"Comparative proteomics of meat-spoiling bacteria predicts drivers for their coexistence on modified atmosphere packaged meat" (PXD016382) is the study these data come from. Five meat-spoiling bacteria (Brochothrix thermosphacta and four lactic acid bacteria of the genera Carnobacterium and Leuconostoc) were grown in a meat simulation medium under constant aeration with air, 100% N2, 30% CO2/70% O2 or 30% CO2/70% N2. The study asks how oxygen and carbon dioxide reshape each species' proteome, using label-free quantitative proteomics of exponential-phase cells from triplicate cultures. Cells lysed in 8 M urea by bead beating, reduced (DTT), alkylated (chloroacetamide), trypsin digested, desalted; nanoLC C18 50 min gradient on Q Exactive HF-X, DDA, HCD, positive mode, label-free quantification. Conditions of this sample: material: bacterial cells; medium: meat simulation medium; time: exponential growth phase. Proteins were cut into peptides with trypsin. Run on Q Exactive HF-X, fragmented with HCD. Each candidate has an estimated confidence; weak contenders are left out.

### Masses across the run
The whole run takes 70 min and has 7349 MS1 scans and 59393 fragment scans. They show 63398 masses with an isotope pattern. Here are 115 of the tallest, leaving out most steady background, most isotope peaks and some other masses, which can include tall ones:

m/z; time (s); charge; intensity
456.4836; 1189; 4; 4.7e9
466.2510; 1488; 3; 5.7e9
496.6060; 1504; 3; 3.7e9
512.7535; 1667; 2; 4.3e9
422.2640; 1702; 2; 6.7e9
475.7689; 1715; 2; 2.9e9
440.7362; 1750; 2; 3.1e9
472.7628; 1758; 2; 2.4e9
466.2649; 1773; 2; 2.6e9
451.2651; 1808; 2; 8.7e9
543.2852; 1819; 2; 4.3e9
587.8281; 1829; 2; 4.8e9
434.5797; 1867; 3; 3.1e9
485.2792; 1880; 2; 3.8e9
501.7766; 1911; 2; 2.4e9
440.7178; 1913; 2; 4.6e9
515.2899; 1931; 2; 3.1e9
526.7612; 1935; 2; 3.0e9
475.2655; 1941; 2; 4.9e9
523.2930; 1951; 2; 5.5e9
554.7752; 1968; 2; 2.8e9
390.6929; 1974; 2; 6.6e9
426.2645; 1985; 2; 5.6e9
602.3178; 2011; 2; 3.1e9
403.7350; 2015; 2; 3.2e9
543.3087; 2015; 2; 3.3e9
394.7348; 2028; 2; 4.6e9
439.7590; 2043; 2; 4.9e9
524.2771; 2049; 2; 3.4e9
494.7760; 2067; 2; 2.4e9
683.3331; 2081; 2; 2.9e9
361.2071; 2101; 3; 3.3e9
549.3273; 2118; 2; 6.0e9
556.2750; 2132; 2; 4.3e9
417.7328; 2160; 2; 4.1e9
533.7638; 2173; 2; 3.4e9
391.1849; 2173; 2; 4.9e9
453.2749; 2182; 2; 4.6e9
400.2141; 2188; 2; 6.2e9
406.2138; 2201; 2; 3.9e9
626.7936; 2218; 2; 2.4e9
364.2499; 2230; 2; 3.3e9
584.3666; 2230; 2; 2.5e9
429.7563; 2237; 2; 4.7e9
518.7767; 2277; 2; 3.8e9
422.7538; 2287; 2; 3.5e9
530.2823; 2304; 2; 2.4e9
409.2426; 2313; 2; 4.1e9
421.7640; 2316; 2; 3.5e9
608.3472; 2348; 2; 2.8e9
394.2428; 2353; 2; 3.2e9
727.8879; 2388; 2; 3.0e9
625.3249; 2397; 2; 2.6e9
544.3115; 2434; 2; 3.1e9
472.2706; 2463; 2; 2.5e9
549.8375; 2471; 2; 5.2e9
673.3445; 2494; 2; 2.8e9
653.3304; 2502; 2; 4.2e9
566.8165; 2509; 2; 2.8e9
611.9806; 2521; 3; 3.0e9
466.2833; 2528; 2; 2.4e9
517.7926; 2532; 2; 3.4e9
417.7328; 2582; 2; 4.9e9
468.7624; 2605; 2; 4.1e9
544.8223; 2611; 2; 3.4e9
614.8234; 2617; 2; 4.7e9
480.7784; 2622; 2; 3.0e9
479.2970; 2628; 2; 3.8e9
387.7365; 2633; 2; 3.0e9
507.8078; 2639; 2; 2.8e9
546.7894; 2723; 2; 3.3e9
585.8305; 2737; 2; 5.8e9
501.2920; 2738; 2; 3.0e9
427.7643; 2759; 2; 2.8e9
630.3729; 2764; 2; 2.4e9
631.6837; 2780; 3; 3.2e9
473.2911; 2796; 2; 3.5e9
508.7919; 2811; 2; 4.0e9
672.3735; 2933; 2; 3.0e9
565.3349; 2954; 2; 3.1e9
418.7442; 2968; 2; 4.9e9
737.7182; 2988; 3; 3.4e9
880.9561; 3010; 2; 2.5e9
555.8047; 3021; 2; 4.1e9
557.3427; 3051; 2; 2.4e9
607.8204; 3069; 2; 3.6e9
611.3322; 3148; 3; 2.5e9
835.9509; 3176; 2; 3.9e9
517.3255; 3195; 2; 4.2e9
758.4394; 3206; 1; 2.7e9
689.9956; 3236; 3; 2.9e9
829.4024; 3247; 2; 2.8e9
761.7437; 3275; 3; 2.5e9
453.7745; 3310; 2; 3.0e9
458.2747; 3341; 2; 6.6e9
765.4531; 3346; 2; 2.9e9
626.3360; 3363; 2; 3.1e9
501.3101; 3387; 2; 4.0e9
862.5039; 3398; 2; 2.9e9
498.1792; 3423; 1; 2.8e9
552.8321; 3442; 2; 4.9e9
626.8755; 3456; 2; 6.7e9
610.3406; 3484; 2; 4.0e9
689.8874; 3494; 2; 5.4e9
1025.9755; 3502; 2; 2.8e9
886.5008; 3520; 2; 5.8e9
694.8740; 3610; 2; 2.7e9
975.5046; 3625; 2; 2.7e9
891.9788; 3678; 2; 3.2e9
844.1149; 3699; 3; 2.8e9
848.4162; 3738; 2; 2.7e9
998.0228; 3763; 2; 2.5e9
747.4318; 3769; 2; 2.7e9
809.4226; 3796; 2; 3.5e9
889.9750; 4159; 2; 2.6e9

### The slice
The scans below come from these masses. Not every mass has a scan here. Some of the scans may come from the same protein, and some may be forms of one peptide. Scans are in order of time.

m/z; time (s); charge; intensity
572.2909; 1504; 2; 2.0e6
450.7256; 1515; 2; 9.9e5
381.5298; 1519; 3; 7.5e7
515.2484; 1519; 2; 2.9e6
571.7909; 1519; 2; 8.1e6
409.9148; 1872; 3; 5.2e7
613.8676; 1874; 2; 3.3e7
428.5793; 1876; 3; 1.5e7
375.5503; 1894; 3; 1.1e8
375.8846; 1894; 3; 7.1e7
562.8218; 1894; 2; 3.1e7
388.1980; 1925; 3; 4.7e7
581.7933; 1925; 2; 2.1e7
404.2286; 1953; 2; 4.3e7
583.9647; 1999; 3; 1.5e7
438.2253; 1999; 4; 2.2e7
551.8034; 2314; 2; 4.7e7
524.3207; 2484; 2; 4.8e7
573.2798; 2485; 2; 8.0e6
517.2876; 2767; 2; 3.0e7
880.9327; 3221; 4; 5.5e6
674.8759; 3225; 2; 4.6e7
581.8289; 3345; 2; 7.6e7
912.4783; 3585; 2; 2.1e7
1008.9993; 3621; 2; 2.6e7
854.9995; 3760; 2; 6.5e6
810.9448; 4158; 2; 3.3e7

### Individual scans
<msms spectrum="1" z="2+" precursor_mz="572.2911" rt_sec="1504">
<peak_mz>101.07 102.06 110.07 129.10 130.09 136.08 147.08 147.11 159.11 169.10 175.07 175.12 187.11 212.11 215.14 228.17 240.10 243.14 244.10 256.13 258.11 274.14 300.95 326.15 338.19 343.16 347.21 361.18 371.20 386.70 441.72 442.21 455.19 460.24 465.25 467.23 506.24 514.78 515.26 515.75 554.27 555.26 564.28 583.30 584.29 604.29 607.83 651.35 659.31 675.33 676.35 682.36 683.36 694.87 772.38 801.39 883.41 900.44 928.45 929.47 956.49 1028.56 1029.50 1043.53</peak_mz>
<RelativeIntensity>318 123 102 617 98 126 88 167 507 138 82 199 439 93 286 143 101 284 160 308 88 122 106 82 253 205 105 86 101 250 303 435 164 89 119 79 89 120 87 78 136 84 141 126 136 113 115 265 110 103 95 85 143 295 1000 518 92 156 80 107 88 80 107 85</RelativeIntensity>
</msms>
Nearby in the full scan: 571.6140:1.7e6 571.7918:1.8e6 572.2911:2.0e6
Candidate: IEQPAHEYR as its M+1 isotope
Posterior probability: 99%
From: a variant or close relative of CDP-glycerol:poly(Glycerophosphate) glycerophosphotransferase (C122C_1347, A0ABM9V7V1)
Labelled peaks:
ion	m/z
immonium Q	101.07
immonium E	102.06
immonium H	110.07
immonium Y	136.08
y1+	175.12
a2+	215.14
b2+	243.14
y2+	338.19
b3+	371.20
y6++	386.70
y7-H2O++	441.72
y7-NH3++	442.21
y3+	467.23
y8-H2O++	506.24
y4+	604.29
y5+	675.33
b6+	676.35
y6+	772.38
y7-NH3+	883.41
y7+	900.44

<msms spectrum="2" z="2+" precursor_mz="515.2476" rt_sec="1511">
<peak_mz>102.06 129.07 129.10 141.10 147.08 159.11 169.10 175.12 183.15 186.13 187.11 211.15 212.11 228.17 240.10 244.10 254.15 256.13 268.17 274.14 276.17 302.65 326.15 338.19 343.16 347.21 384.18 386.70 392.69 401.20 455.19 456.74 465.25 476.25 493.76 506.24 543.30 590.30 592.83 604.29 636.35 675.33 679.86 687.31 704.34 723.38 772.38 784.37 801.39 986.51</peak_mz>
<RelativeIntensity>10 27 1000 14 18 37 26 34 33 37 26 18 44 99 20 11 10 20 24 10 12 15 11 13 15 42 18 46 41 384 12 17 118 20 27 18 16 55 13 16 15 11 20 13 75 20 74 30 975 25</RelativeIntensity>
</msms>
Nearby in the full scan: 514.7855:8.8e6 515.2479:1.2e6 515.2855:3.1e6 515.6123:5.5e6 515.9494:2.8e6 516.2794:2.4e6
Candidate: EQPAHEYR
Posterior probability: 80%
From: a variant or close relative of CDP-glycerol:poly(Glycerophosphate) glycerophosphotransferase (C122C_1347, A0ABM9V7V1), if the peptide is right
Labelled peaks:
ion	m/z
a1+	102.06
y1+	175.12
b2-H2O+	240.10
y4++	302.65
y2+	338.19
y6++	386.70
precursor-H2O++	506.24
y4+	604.29
y5+	675.33
y6+	772.38

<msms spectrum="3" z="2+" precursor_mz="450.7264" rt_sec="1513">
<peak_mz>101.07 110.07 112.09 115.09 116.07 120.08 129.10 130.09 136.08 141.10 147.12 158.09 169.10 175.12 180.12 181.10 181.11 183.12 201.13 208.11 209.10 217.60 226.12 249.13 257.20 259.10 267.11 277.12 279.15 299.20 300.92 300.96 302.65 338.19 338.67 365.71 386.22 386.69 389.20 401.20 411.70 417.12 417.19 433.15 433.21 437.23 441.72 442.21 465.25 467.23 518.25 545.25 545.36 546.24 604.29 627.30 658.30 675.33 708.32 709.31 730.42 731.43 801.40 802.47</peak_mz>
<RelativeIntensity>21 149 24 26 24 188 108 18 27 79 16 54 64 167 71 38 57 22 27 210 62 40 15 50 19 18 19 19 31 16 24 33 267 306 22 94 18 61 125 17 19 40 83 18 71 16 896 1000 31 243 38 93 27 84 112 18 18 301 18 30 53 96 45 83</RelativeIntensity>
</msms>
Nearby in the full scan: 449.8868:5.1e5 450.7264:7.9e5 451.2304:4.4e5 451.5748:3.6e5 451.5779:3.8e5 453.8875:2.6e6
Candidate: QPAHEYR
Posterior probability: 99%
From: a variant or close relative of CDP-glycerol:poly(Glycerophosphate) glycerophosphotransferase (C122C_1347, A0ABM9V7V1)
Labelled peaks:
ion	m/z
a1+	101.07
immonium H	110.07
immonium R-NH3	112.09
immonium Y	136.08
PA-CO internal	141.10
y1-NH3+	158.09
PA internal	169.10
y1+	175.12
b2-H2O+	208.11
b2-NH3+	209.10
b2+	226.12
b3-H2O+	279.15
y4++	302.65
y2+	338.19
y6++	386.69
b4-NH3+	417.19
precursor-H2O++	441.72
precursor-NH3++	442.21
y3+	467.23
b5-H2O+	545.25
b5-NH3+	546.24
y4+	604.29
y5-NH3+	658.30
y5+	675.33
b6-H2O+	708.32
b6-NH3+	709.31

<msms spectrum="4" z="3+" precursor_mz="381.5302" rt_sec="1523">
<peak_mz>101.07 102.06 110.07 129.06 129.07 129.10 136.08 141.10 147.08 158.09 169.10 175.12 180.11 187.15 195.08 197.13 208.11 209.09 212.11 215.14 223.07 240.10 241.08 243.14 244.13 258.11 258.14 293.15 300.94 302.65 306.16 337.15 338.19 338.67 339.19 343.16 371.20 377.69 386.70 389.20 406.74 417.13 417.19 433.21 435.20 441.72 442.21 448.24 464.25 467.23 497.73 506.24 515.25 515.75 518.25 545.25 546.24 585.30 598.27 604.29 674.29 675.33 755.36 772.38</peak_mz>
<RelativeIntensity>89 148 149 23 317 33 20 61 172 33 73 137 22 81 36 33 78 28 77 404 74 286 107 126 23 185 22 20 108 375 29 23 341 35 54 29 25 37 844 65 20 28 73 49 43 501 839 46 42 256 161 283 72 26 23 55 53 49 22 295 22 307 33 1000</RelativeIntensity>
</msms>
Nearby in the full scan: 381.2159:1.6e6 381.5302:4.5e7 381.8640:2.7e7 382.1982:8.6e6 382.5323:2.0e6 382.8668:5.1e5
Against scan 3, the neutral mass is about 242.13 Da heavier. Recurring here: scan 3's y1+, y2+, y3+, y4+, y4++, y5+ and y6++.
Candidate: IEQPAHEYR
Posterior probability: 99%
From: a variant or close relative of CDP-glycerol:poly(Glycerophosphate) glycerophosphotransferase (C122C_1347, A0ABM9V7V1)
Labelled peaks:
ion	m/z
immonium Q	101.07
immonium E	102.06
immonium H	110.07
immonium Y	136.08
PA-CO internal	141.10
y1-NH3+	158.09
PA internal	169.10
y1+	175.12
a2+	215.14
EQ-H2O internal	240.10
b2+	243.14
EQ internal	258.11
y4++	302.65
y2+	338.19
b3+	371.20
y6-H2O++	377.69
y6++	386.70
PAHE internal	435.20
y7-H2O++	441.72
y7-NH3++	442.21
y3+	467.23
y8-H2O++	506.24
y8++	515.25
PAHEY internal	598.27
y4+	604.29
y5+	675.33
y6-NH3+	755.36
y6+	772.38

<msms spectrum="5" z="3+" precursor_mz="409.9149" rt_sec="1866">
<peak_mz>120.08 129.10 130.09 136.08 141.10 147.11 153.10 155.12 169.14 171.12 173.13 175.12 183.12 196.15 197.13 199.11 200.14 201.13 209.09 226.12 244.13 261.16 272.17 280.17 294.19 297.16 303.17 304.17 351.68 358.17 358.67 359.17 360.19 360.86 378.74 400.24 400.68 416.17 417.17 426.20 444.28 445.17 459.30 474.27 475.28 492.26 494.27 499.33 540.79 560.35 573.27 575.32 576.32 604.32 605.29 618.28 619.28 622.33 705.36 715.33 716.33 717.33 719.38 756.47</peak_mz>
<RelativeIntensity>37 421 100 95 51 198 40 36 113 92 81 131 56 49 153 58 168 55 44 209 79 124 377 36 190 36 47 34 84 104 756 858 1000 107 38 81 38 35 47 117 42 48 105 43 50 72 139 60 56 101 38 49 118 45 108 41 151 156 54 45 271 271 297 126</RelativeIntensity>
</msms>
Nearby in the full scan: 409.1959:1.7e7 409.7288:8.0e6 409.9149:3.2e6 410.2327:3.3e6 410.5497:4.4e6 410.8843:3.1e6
Candidate: NLDKPVTVVNK as its M+1 isotope
Posterior probability: 85%
From: CDP-glycerol:poly(Glycerophosphate) glycerophosphotransferase (C122C_1347, A0ABM9V7V1)
Labelled peaks:
ion	m/z
y1-H2O+	129.10
y1-NH3+	130.09
y1+	147.11
a2+	200.14
y2-NH3+	244.13
y2+	261.16
y7++	378.74
y4+	459.30
b9-NH3++	475.28
y5+	560.35
y7+	756.47

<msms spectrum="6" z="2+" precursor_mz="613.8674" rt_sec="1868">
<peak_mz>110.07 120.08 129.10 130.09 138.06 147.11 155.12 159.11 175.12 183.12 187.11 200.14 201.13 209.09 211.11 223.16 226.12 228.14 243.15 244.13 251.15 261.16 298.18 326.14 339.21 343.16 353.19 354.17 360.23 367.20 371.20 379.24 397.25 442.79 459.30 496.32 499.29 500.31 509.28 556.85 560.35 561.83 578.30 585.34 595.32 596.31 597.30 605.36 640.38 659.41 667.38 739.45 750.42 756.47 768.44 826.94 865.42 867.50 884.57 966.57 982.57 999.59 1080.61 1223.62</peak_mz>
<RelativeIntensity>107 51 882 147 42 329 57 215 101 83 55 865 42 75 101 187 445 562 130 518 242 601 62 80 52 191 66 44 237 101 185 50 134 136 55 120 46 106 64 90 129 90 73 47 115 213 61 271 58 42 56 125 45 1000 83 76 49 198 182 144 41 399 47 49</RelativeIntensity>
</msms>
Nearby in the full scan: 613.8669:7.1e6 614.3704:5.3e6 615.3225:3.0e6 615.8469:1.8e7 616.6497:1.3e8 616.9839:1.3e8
Candidate: NLDKPVTVVNK
Posterior probability: 99%
From: CDP-glycerol:poly(Glycerophosphate) glycerophosphotransferase (C122C_1347, A0ABM9V7V1)
Labelled peaks:
ion	m/z
y1-H2O+	129.10
y1-NH3+	130.09
y1+	147.11
VT-H2O internal	183.12
a2+	200.14
VT internal	201.13
b2-NH3+	211.11
b2+	228.14
y2-H2O+	243.15
y2-NH3+	244.13
y2+	261.16
PVT internal	298.18
b3-NH3+	326.14
b3+	343.16
y3+	360.23
PVTV internal	397.25
y8++	442.79
y4+	459.30
PVTVV internal	496.32
y10++	556.85
y5+	560.35
precursor-NH3++	605.36
y6+	659.41
b6+	667.38
y7-NH3+	739.45
b7-H2O+	750.42
y7+	756.47
b7+	768.44
b8+	867.50
y8+	884.57
b9+	966.57
y9-NH3+	982.57
y9+	999.59
b10+	1080.61

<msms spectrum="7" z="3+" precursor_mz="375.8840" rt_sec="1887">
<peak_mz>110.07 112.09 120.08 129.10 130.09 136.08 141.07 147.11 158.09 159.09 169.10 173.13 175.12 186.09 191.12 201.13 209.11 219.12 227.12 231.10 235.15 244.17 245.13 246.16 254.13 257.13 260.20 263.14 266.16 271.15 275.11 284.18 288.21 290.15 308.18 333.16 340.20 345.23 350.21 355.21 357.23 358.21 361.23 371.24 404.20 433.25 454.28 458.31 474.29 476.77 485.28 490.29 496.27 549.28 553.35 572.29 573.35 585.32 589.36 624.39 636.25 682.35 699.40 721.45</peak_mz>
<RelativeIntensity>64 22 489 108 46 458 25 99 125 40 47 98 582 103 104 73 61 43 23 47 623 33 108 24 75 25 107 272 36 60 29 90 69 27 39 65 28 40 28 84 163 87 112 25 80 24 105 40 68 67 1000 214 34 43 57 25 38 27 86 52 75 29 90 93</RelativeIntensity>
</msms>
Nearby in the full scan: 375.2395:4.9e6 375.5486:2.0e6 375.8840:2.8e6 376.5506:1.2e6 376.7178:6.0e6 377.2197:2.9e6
Candidate: FANAPAVVAHK as its M+1 isotope
Posterior probability: 99%
From: CDP-glycerol:poly(Glycerophosphate) glycerophosphotransferase (C122C_1347, A0ABM9V7V1)
Labelled peaks:
ion	m/z
immonium H	110.07
immonium F	120.08
y1-H2O+	129.10
y1-NH3+	130.09
y1+	147.11
a2+	191.12
b2+	219.12
ANA internal	257.13
y2-H2O+	266.16
y2+	284.18
VAH internal	308.18
b3+	333.16
y3+	355.21
y7++	361.23
b4+	404.20
y4+	454.28
y5+	553.35
b6+	572.29
y6+	624.39
y7+	721.45

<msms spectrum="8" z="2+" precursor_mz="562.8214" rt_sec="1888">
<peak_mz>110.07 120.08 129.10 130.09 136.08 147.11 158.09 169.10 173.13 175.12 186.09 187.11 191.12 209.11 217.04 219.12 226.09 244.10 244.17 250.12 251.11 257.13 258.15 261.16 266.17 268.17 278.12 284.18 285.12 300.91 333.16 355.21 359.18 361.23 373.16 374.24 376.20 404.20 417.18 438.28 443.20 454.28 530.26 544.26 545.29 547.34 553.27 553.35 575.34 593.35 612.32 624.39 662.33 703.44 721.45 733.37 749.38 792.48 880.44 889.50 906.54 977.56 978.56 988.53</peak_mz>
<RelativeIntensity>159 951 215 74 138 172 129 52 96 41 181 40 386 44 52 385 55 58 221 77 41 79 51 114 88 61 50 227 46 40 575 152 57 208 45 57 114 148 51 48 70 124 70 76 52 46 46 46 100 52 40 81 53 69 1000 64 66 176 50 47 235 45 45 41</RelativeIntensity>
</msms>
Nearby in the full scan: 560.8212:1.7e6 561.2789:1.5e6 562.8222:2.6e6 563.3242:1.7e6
Candidate: FANAPAVVAHK
Posterior probability: 99%
From: CDP-glycerol:poly(Glycerophosphate) glycerophosphotransferase (C122C_1347, A0ABM9V7V1)
Labelled peaks:
ion	m/z
immonium H	110.07
immonium F	120.08
y1-H2O+	129.10
y1-NH3+	130.09
y1+	147.11
AN-CO internal	158.09
AP internal	169.10
AN internal	186.09
a2+	191.12
AH internal	209.11
b2+	219.12
ANA internal	257.13
y2-H2O+	266.17
PAV internal	268.17
y2+	284.18
b3+	333.16
y3+	355.21
y7++	361.23
a4+	376.20
b4+	404.20
PAVVA internal	438.28
y4+	454.28
y5+	553.35
PAVVAH internal	575.34
y6+	624.39
y7+	721.45
y8+	792.48
y9-NH3+	889.50
y10+	977.56
y10+ iso1	978.56

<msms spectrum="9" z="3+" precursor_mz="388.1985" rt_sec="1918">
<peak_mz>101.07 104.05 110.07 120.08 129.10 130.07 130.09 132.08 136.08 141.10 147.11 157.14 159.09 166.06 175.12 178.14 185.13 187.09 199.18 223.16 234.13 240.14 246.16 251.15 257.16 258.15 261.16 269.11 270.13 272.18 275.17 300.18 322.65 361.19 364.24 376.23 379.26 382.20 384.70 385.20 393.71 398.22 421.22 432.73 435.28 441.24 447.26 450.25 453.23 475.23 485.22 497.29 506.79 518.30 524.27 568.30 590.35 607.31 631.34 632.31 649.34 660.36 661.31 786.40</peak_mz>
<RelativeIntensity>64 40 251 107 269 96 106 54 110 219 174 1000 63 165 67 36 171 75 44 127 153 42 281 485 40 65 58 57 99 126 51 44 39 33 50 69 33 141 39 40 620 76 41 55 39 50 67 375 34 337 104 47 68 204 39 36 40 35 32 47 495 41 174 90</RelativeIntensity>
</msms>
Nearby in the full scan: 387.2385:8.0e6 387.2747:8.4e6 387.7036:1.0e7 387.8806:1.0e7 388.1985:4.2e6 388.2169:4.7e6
Candidate: QWTSYVHNK
Posterior probability: 90%
From: CDP-glycerol:poly(Glycerophosphate) glycerophosphotransferase (C122C_1347, A0ABM9V7V1)
Labelled peaks:
ion	m/z
a1+	101.07
immonium H	110.07
y1-H2O+	129.10
y1-NH3+	130.09
immonium Y	136.08
y1+	147.11
immonium W	159.09
y2+	261.16
precursor-H2O+++	382.20
y3+	398.22
b4-H2O+	485.22
y4+	497.29
y5+	660.36

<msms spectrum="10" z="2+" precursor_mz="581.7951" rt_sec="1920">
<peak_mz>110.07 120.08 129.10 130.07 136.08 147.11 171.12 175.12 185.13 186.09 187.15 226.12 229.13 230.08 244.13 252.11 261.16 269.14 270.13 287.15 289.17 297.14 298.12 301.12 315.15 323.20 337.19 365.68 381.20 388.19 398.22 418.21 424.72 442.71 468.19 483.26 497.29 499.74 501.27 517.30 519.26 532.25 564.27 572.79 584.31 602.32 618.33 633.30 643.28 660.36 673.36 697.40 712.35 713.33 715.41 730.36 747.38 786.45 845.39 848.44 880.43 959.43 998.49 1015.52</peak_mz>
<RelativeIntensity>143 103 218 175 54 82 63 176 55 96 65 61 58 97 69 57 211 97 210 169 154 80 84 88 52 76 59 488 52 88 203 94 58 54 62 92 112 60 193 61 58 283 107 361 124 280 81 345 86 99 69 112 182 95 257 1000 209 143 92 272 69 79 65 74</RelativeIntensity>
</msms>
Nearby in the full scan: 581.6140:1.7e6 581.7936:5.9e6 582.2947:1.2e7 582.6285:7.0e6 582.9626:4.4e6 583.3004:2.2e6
The same neutral mass as scan 9, in a different charge state and at about the same time. Shared peaks include scan 9's y1+, y2+, y3+, y4+ and y5+.
Candidate: QWTSYVHNK
Posterior probability: 99%
From: CDP-glycerol:poly(Glycerophosphate) glycerophosphotransferase (C122C_1347, A0ABM9V7V1)
Labelled peaks:
ion	m/z
immonium H	110.07
y1-H2O+	129.10
immonium Y	136.08
y1+	147.11
y2-NH3+	244.13
HN internal	252.11
y2+	261.16
a2+	287.15
b2-H2O+	297.14
b2-NH3+	298.12
b2+	315.15
y6-NH3++	365.68
y3-NH3+	381.20
y3+	398.22
y7++	424.72
b7-H2O++	442.71
y4+	497.29
b8-H2O++	499.74
precursor-H2O++	572.79
y5+	660.36
y6-NH3+	730.36
y7+	848.44
Likely also present: SGDKITIANDPTNENR (3+), giving y1+ 175.12, y2+ 289.17, b4+ 388.19, y3+ 418.21, b5+ 501.27, y4+ 532.25, b6+ 602.32, y5+ 633.30, b7+ 715.41, b8+ 786.45, y7+ 845.39, y8+ 959.43, b10+ 1015.52

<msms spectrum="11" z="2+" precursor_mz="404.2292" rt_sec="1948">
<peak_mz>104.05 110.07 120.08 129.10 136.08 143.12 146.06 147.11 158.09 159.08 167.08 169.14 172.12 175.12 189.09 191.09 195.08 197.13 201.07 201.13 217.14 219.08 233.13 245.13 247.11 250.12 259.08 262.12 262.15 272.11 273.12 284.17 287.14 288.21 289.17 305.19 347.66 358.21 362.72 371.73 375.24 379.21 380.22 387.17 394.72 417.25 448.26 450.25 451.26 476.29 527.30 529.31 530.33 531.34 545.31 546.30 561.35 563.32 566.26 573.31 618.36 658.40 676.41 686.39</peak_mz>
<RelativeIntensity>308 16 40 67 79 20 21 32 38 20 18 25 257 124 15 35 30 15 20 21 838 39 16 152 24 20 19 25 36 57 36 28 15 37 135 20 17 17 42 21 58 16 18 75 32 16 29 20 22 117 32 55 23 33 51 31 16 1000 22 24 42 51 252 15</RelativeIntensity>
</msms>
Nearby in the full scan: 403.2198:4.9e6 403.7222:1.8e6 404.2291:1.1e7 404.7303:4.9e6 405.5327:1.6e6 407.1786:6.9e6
Candidate: MLSTISR
Posterior probability: 99%
From: CDP-glycerol:poly(Glycerophosphate) glycerophosphotransferase (C122C_1347, A0ABM9V7V1)
Labelled peaks:
ion	m/z
immonium M	104.05
y1-NH3+	158.09
y1+	175.12
ST internal	189.09
LS internal	201.13
a2+	217.14
b2+	245.13
y2+	262.15
y3-NH3+	358.21
y3+	375.24
y4+	476.29
y5-H2O+	545.31
b5+	546.30
y5+	563.32
y6-H2O+	658.40
y6+	676.41

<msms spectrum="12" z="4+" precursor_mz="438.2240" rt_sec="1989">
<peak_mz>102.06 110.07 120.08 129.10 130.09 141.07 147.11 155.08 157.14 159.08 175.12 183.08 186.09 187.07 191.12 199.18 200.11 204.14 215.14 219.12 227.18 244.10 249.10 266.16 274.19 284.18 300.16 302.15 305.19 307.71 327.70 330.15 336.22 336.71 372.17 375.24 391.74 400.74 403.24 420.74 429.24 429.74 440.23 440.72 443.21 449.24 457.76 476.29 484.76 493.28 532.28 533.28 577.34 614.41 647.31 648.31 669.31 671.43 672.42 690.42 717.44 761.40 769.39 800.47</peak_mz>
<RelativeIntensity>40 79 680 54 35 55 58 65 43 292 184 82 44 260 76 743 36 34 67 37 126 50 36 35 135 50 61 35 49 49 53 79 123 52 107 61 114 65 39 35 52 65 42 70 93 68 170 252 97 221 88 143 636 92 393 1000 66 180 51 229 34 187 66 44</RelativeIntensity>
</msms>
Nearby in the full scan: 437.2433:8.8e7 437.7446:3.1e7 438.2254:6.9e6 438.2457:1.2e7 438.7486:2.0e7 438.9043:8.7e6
Candidate: AYHAPEIAQDEQLHK
Posterior probability: 90%
From: CDP-glycerol:poly(Glycerophosphate) glycerophosphotransferase (C122C_1347, A0ABM9V7V1)
Labelled peaks:
ion	m/z
immonium E	102.06
immonium H	110.07
y1-H2O+	129.10
y1-NH3+	130.09
y1+	147.11
y2-H2O+	266.16
y2+	284.18
b3+	372.17
y7-NH3++	440.72
b4+	443.21
b6+	669.31
y6+	769.39
Likely also present: DALTTTVR (2+), giving y1+ 175.12, b2+ 187.07, y2+ 274.19, b3+ 300.16, y3+ 375.24, y4+ 476.29, y5+ 577.34, y6+ 690.42

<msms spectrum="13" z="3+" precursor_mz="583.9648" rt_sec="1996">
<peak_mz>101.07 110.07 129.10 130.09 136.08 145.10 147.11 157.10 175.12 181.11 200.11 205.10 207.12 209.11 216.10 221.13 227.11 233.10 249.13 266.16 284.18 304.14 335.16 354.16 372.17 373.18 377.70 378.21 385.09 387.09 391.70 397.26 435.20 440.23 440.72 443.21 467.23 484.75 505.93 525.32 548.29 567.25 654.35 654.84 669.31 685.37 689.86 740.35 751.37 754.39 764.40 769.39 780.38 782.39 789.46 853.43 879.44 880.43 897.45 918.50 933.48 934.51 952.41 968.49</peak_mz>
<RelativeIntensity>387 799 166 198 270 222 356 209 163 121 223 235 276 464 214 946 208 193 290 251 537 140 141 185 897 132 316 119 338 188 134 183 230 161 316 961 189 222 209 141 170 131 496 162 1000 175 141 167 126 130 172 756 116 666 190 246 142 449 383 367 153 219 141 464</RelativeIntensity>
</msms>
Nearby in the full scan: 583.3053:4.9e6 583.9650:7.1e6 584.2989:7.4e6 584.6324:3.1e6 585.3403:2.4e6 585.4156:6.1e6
The same neutral mass as scan 12, in a different charge state and at about the same time. Recurring here: scan 12's b3+, b4+, b6+, y1+, y2+ and y6+.
Candidate: AYHAPEIAQDEQLHK
Posterior probability: 99%
From: CDP-glycerol:poly(Glycerophosphate) glycerophosphotransferase (C122C_1347, A0ABM9V7V1)
Labelled peaks:
ion	m/z
immonium Q	101.07
immonium H	110.07
y1-H2O+	129.10
y1-NH3+	130.09
immonium Y	136.08
y1+	147.11
HA-CO internal	181.11
AQ internal	200.11
a2+	207.12
HA internal	209.11
PE internal	227.11
y2-H2O+	266.16
y2+	284.18
b6++	335.16
b3-H2O+	354.16
b3+	372.17
b7++	391.70
y3+	397.26
HAPE internal	435.20
y7-H2O++	440.23
y7-NH3++	440.72
b4+	443.21
y8++	484.75
y13+++	505.93
y4+	525.32
b6+	669.31
y12++	689.86
a7+	754.39
y6+	769.39
b7+	782.39
b8+	853.43
y7-H2O+	879.44
y7-NH3+	880.43
y7+	897.45
y8+	968.49

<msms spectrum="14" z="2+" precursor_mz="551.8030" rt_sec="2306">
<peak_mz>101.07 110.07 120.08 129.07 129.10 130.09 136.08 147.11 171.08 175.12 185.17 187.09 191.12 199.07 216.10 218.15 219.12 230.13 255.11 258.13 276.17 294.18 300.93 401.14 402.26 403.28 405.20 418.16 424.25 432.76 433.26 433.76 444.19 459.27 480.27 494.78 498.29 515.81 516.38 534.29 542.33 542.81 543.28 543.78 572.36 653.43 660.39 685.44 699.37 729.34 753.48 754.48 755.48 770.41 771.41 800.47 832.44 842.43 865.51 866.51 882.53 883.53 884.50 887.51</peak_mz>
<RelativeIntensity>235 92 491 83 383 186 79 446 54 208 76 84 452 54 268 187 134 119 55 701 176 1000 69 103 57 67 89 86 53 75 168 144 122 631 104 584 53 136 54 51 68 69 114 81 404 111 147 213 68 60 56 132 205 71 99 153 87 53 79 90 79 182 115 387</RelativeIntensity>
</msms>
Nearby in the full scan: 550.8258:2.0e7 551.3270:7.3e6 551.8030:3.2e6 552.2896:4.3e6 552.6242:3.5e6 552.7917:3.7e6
Candidate: TNSDLIGGAVR
Posterior probability: 99%
From: CDP-glycerol:poly(Glycerophosphate) glycerophosphotransferase (C122C_1347, A0ABM9V7V1)
Labelled peaks:
ion	m/z
y1+	175.12
b2-NH3+	199.07
b2+	216.10
b4-NH3+	401.14
b4+	418.16
y5+	459.27
y6+	572.36
y7+	685.44
y8+	800.47
y9+	887.51

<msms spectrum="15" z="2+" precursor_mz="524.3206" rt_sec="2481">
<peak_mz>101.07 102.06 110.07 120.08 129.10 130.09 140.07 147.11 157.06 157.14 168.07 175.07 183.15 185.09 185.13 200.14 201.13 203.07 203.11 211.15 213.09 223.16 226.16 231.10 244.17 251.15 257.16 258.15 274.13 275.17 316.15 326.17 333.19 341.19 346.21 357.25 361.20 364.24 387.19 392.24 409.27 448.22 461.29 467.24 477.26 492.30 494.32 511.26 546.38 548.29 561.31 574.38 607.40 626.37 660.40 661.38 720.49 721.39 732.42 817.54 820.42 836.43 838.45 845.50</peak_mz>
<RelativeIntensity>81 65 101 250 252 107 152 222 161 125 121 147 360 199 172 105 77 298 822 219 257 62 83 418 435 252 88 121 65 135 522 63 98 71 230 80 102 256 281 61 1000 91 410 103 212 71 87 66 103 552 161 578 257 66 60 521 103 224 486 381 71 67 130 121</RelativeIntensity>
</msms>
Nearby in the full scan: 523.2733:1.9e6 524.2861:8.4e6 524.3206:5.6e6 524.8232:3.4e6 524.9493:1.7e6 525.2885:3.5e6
Candidate: TEPIIHIPK
Posterior probability: 99%
From: CDP-glycerol:poly(Glycerophosphate) glycerophosphotransferase (C122C_1347, A0ABM9V7V1)
Labelled peaks:
ion	m/z
immonium E	102.06
immonium H	110.07
y1-H2O+	129.10
y1-NH3+	130.09
y1+	147.11
a2+	203.11
b2-H2O+	213.09
y2-H2O+	226.16
b2+	231.10
y2+	244.17
y3+	357.25
IIH internal	364.24
y7++	409.27
PIIH internal	461.29
y4+	494.32
PIIHI internal	574.38
y5+	607.40
y6+	720.49
y7+	817.54
Likely also present: SDLAIAMAQK (2+), giving b2+ 203.07, y2+ 275.17, b3+ 316.15, y3+ 346.21, b4+ 387.19, y4+ 477.26, y5+ 548.29, y6+ 661.38, y7+ 732.42, y8+ 845.50

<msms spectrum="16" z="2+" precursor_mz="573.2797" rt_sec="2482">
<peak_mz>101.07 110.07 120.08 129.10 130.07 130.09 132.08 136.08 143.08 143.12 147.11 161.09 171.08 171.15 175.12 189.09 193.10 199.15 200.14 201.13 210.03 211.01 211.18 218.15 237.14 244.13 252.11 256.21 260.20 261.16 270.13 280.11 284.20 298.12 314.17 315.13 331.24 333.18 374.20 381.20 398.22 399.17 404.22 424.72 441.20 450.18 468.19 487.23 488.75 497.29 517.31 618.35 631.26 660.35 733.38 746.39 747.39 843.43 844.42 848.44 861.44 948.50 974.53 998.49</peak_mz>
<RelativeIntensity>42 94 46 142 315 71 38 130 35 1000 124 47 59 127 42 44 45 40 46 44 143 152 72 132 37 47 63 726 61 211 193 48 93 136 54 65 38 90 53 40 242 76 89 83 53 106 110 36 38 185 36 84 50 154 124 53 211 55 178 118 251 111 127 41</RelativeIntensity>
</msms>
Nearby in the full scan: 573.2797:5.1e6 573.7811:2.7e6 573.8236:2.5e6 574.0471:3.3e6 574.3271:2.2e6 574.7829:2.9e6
Against scan 9, the neutral mass is about 17.03 Da lighter. Recurring here: that scan's y1+, y2+, y3+, y4+ and y5+.
Candidate: [Gln->pyro-Glu]-QWTSYVHNK
Posterior probability: 99%
From: CDP-glycerol:poly(Glycerophosphate) glycerophosphotransferase (C122C_1347, A0ABM9V7V1)
Labelled peaks:
ion	m/z
immonium Q	101.07
immonium H	110.07
y1-H2O+	129.10
y1-NH3+	130.09
immonium Y	136.08
y1+	147.11
y2-NH3+	244.13
y2+	261.16
a2+	270.13
b2-H2O+	280.11
b2+	298.12
y6++	374.20
y3+	398.22
b3+	399.17
y7++	424.72
b4-H2O+	468.19
SYVH internal	487.23
y4+	497.29
b5-H2O+	631.26
y5+	660.35
y6+	747.39
y7+	848.44

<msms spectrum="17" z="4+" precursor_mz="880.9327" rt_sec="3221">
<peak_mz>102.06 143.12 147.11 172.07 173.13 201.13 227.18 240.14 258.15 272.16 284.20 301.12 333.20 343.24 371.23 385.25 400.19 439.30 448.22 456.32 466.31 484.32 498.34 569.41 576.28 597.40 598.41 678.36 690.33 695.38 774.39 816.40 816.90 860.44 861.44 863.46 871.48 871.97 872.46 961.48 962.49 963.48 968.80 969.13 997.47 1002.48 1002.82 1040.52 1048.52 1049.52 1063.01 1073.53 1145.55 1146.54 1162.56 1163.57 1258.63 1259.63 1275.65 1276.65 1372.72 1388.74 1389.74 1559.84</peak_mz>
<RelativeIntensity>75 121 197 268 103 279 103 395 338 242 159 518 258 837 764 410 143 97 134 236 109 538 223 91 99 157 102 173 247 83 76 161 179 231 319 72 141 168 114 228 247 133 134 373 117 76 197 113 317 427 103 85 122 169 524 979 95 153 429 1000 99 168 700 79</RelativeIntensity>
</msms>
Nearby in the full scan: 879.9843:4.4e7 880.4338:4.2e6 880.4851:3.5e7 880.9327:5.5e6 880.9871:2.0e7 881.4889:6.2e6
Candidate: NGEVLTPFTGHIQFTEDPDITAHSGFDNTQTK as its M+3 isotope
Posterior probability: 90%
From: CDP-glycerol:poly(Glycerophosphate) glycerophosphotransferase (C122C_1347, A0ABM9V7V1)
Labelled peaks:
ion	m/z
immonium E	102.06
y1+	147.11
b2+	172.07
b3+	301.12
b4+	400.19
y15++	816.40
y15++ iso1	816.90
y26+++	968.80
y26+++ iso1	969.13
y9+	997.47
y27+++	1002.48
y27+++ iso1	1002.82

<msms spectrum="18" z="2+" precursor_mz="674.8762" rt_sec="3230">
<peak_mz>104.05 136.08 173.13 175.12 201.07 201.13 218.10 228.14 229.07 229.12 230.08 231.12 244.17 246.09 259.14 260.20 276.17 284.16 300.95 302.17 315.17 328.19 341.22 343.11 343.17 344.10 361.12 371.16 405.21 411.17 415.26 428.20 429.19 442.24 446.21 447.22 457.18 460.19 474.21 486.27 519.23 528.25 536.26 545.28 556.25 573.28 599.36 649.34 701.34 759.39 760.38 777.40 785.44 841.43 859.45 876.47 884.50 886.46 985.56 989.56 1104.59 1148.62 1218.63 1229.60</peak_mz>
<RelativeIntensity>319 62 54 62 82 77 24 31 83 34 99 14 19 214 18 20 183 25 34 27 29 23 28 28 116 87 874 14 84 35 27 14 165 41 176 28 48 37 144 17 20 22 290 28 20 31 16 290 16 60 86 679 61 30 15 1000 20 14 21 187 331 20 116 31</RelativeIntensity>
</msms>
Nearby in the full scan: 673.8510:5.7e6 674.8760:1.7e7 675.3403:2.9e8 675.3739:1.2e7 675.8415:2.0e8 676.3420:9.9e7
Candidate: SLYTVWLNQPK
Posterior probability: 90%
From: CDP-glycerol:poly(Glycerophosphate) glycerophosphotransferase (C122C_1347, A0ABM9V7V1)
Labelled peaks:
ion	m/z
immonium Y	136.08
a2+	173.13
b2+	201.13
y2+	244.17
y4+	486.27
y5+	599.36
y6+	785.44
y7+	884.50
y8+	985.56
y9+	1148.62

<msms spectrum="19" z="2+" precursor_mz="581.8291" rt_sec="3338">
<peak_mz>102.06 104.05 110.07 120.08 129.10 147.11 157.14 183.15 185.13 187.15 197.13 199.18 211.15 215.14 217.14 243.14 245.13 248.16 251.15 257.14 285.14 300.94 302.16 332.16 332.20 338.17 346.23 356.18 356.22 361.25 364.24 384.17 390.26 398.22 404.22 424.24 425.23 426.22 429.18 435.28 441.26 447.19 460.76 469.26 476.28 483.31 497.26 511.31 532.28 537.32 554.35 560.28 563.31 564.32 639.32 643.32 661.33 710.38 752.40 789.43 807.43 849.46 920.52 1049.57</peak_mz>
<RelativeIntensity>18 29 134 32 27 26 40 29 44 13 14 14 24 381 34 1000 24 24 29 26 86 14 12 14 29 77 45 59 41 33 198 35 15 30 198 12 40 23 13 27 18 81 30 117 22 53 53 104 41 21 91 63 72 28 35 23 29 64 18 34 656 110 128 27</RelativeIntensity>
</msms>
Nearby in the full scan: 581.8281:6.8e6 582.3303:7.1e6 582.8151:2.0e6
Candidate: IEIPFSDLTK
Posterior probability: 99%
From: CDP-glycerol:poly(Glycerophosphate) glycerophosphotransferase (C122C_1347, A0ABM9V7V1)
Labelled peaks:
ion	m/z
immonium E	102.06
immonium F	120.08
y1-H2O+	129.10
y1+	147.11
IP-CO internal	183.15
IP internal	211.15
a2+	215.14
PF-CO internal	217.14
b2+	243.14
PF internal	245.13
y2+	248.16
PFS internal	332.16
b3+	356.22
y3+	361.25
y7++	404.22
PFSD internal	447.19
y8++	460.76
y4+	476.28
PFSDL internal	560.28
y5+	563.31
PFSDLT internal	661.33
y6+	710.38
y7-H2O+	789.43
y7+	807.43
y8+	920.52
y9+	1049.57

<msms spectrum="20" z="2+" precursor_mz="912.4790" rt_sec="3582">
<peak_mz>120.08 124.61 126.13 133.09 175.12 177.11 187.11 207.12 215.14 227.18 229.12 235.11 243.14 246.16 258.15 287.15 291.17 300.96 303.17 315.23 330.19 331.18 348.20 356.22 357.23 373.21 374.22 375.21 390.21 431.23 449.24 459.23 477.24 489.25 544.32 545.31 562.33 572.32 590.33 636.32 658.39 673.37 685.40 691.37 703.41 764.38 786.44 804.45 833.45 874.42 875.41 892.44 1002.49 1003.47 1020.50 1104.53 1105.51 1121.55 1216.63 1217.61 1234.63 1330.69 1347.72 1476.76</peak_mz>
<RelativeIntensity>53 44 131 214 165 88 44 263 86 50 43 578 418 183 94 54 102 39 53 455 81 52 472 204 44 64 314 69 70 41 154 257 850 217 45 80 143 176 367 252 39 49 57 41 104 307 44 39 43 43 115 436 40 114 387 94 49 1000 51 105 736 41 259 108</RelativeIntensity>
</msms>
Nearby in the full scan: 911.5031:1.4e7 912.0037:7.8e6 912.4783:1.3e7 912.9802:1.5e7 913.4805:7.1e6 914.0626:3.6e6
Candidate: SFLEILTQQQFDQAR
Posterior probability: 99%
From: CDP-glycerol:poly(Glycerophosphate) glycerophosphotransferase (C122C_1347, A0ABM9V7V1)
Labelled peaks:
ion	m/z
immonium F	120.08
y1+	175.12
a2+	207.12
LT internal	215.14
IL internal	227.18
b2+	235.11
LE internal	243.14
y2+	246.16
b3-H2O+	330.19
b3+	348.20
LEI internal	356.22
y3+	374.22
FLE internal	390.21
a4+	449.24
b4-H2O+	459.23
b4+	477.24
y4+	489.25
a5+	562.33
b5-H2O+	572.32
b5+	590.33
y5+	636.32
b6-H2O+	685.40
b6+	703.41
y6+	764.38
b7-H2O+	786.44
b7+	804.45
y7-H2O+	874.42
y7-NH3+	875.41
y7+	892.44
y8-H2O+	1002.49
y8-NH3+	1003.47
y8+	1020.50
y9-NH3+	1104.53
y9+	1121.55
y10-H2O+	1216.63
y10-NH3+	1217.61
y10+	1234.63
y11-NH3+	1330.69
y11+	1347.72
y12+	1476.76

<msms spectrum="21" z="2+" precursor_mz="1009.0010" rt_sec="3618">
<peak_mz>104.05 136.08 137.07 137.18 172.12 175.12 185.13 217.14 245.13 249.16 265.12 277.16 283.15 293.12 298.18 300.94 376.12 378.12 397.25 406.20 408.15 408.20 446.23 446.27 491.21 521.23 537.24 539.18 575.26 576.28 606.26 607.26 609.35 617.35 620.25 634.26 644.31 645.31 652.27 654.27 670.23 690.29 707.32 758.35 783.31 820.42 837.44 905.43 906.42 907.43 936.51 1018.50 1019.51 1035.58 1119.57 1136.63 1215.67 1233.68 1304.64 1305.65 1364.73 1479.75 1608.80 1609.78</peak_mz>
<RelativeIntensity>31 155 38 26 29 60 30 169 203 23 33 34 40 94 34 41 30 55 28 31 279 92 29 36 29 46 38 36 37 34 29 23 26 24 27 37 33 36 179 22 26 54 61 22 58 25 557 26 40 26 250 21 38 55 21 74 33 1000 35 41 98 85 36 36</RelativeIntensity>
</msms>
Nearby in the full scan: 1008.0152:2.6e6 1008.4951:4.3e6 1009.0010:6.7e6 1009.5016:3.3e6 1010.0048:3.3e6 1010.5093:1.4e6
Candidate: MLYEDMPTVVPMYSLAR as its M+1 isotope
Posterior probability: 99%
From: CDP-glycerol:poly(Glycerophosphate) glycerophosphotransferase (C122C_1347, A0ABM9V7V1)
Labelled peaks:
ion	m/z
immonium M	104.05
immonium Y	136.08
y1+	175.12
LA internal	185.13
a2+	217.14
b2+	245.13
LY-CO internal	249.16
YE-CO internal	265.12
LY internal	277.16
YE internal	293.12
PTV internal	298.18
EDM internal	376.12
PTVV internal	397.25
LYE internal	406.20
YED internal	408.15
b3+	408.20
y4+	446.27
LYED internal	521.23
b4+	537.24
y5+	609.35
y11++	617.35
b5-H2O+	634.26
b5+	652.27
b6+	783.31
y7-NH3+	820.42
y7+	837.44
y8+	936.51
y9+	1035.58
y10+	1136.63
y11-H2O+	1215.67
y11+	1233.68
y12+	1364.73
y13+	1479.75
y14+	1608.80

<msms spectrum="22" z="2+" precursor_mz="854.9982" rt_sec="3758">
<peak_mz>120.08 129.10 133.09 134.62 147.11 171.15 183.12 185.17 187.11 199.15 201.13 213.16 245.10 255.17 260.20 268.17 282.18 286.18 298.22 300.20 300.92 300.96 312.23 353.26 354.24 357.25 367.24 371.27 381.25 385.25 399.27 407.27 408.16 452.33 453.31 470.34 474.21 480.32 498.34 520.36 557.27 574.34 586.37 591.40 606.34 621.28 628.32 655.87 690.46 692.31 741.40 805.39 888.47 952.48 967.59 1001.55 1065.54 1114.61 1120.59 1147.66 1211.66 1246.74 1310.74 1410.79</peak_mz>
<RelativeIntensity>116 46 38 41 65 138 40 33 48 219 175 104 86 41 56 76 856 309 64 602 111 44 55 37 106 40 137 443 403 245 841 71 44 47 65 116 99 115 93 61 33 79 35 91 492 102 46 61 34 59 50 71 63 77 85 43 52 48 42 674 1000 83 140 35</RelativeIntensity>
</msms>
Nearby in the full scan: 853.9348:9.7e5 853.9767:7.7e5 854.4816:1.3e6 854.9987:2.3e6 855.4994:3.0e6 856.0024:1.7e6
Candidate: LSVVVPM[Oxidation]YNVALFLK
Posterior probability: 99%
From: CDP-glycerol:poly(Glycerophosphate) glycerophosphotransferase (C122C_1347, A0ABM9V7V1)
Labelled peaks:
ion	m/z
immonium F	120.08
y1-H2O+	129.10
y1+	147.11
VV-CO internal	171.15
b2-H2O+	183.12
SV internal	187.11
VV internal	199.15
b2+	201.13
PM[Oxidation] internal	245.10
y2+	260.20
SVV-H2O internal	268.17
b3-H2O+	282.18
SVV internal	286.18
VVV internal	298.22
b3+	300.20
a4+	371.27
b4-H2O+	381.25
SVVV internal	385.25
b4+	399.27
y3+	407.27
PM[Oxidation]Y internal	408.16
a5+	470.34
b5-H2O+	480.32
b5+	498.34
y4+	520.36
y10-CH4SO++	574.34
y5+	591.40
y10++	606.34
PM[Oxidation]YNV internal	621.28
y11++	655.87
y6+	690.46
PM[Oxidation]YNVA internal	692.31
y8+	967.59
y9+	1114.61
y10-CH4SO+	1147.66
y10+	1211.66
y11-CH4SO+	1246.74
y11+	1310.74

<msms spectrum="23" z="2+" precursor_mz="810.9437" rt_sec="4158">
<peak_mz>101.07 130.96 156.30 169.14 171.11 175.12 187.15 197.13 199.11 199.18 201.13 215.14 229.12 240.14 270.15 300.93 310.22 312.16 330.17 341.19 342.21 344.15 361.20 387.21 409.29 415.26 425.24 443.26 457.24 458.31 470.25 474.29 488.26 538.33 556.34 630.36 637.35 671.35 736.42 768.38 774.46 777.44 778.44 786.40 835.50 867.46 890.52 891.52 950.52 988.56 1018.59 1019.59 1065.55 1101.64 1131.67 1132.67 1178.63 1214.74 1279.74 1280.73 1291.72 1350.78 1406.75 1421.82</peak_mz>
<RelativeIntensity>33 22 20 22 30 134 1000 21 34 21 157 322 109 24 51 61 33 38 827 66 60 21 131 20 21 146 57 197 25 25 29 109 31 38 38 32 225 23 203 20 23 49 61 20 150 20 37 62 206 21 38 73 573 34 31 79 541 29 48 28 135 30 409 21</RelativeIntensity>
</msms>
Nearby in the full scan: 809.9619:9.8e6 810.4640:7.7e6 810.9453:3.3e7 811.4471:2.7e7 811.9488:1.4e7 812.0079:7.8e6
Candidate: TIDILDDVVYLWR
Posterior probability: 99%
From: CDP-glycerol:poly(Glycerophosphate) glycerophosphotransferase (C122C_1347, A0ABM9V7V1)
Labelled peaks:
ion	m/z
y1+	175.12
a2+	187.15
b2-H2O+	197.13
ID-CO internal	201.13
b2+	215.14
ID internal	229.12
b3-H2O+	312.16
b3+	330.17
IDI internal	342.21
LDD internal	344.15
y2+	361.20
a4+	415.26
b4-H2O+	425.24
b4+	443.26
DILD internal	457.24
y3+	474.29
b5-H2O+	538.33
b5+	556.34
y4+	637.35
y5+	736.42
b7-H2O+	768.38
b7+	786.40
y6+	835.50
b8-H2O+	867.46
y7+	950.52
y8+	1065.55
y9+	1178.63
y10+	1291.72
y11+	1406.75

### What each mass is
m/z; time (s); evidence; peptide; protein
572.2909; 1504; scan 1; IEQPAHEYR as its M+1 isotope; a variant or close relative of CDP-glycerol:poly(Glycerophosphate) glycerophosphotransferase (A0ABM9V7V1)
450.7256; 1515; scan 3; QPAHEYR; a variant or close relative of CDP-glycerol:poly(Glycerophosphate) glycerophosphotransferase (A0ABM9V7V1)
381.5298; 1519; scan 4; IEQPAHEYR; a variant or close relative of CDP-glycerol:poly(Glycerophosphate) glycerophosphotransferase (A0ABM9V7V1)
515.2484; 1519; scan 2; EQPAHEYR (uncertain); a variant or close relative of CDP-glycerol:poly(Glycerophosphate) glycerophosphotransferase (A0ABM9V7V1), if the peptide is right
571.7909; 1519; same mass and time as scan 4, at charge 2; IEQPAHEYR; a variant or close relative of CDP-glycerol:poly(Glycerophosphate) glycerophosphotransferase (A0ABM9V7V1)
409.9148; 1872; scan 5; NLDKPVTVVNK as its M+1 isotope; CDP-glycerol:poly(Glycerophosphate) glycerophosphotransferase (A0ABM9V7V1)
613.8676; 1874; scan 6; NLDKPVTVVNK; CDP-glycerol:poly(Glycerophosphate) glycerophosphotransferase (A0ABM9V7V1)
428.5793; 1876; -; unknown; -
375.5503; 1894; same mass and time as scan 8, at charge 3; FANAPAVVAHK; CDP-glycerol:poly(Glycerophosphate) glycerophosphotransferase (A0ABM9V7V1)
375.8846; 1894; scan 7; FANAPAVVAHK as its M+1 isotope; CDP-glycerol:poly(Glycerophosphate) glycerophosphotransferase (A0ABM9V7V1)
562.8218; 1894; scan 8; FANAPAVVAHK; CDP-glycerol:poly(Glycerophosphate) glycerophosphotransferase (A0ABM9V7V1)
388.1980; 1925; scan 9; QWTSYVHNK; CDP-glycerol:poly(Glycerophosphate) glycerophosphotransferase (A0ABM9V7V1)
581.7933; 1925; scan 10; QWTSYVHNK; CDP-glycerol:poly(Glycerophosphate) glycerophosphotransferase (A0ABM9V7V1)
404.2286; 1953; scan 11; MLSTISR; CDP-glycerol:poly(Glycerophosphate) glycerophosphotransferase (A0ABM9V7V1)
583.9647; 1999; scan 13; AYHAPEIAQDEQLHK; CDP-glycerol:poly(Glycerophosphate) glycerophosphotransferase (A0ABM9V7V1)
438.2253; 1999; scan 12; AYHAPEIAQDEQLHK; CDP-glycerol:poly(Glycerophosphate) glycerophosphotransferase (A0ABM9V7V1)
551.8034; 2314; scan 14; TNSDLIGGAVR; CDP-glycerol:poly(Glycerophosphate) glycerophosphotransferase (A0ABM9V7V1)
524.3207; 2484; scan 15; TEPIIHIPK; CDP-glycerol:poly(Glycerophosphate) glycerophosphotransferase (A0ABM9V7V1)
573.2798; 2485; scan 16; [Gln->pyro-Glu]-QWTSYVHNK; CDP-glycerol:poly(Glycerophosphate) glycerophosphotransferase (A0ABM9V7V1)
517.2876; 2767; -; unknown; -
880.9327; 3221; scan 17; NGEVLTPFTGHIQFTEDPDITAHSGFDNTQTK as its M+3 isotope; CDP-glycerol:poly(Glycerophosphate) glycerophosphotransferase (A0ABM9V7V1)
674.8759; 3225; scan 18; SLYTVWLNQPK; CDP-glycerol:poly(Glycerophosphate) glycerophosphotransferase (A0ABM9V7V1)
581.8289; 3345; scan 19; IEIPFSDLTK; CDP-glycerol:poly(Glycerophosphate) glycerophosphotransferase (A0ABM9V7V1)
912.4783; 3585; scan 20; SFLEILTQQQFDQAR; CDP-glycerol:poly(Glycerophosphate) glycerophosphotransferase (A0ABM9V7V1)
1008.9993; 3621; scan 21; MLYEDMPTVVPMYSLAR as its M+1 isotope; CDP-glycerol:poly(Glycerophosphate) glycerophosphotransferase (A0ABM9V7V1)
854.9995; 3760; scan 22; LSVVVPM[Oxidation]YNVALFLK; CDP-glycerol:poly(Glycerophosphate) glycerophosphotransferase (A0ABM9V7V1)
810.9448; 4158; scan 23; TIDILDDVVYLWR; CDP-glycerol:poly(Glycerophosphate) glycerophosphotransferase (A0ABM9V7V1)

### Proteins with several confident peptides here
- Scans 1, 3, 4, 5, 6, 7, 8, 9, 10, 11, 12, 13, 14, 15, 16, 17, 18, 19, 20, 21, 22 and 23: 16 peptides of CDP-glycerol:poly(Glycerophosphate) glycerophosphotransferase (C122C_1347, A0ABM9V7V1) or of its close relatives. Scan 2 may belong here too.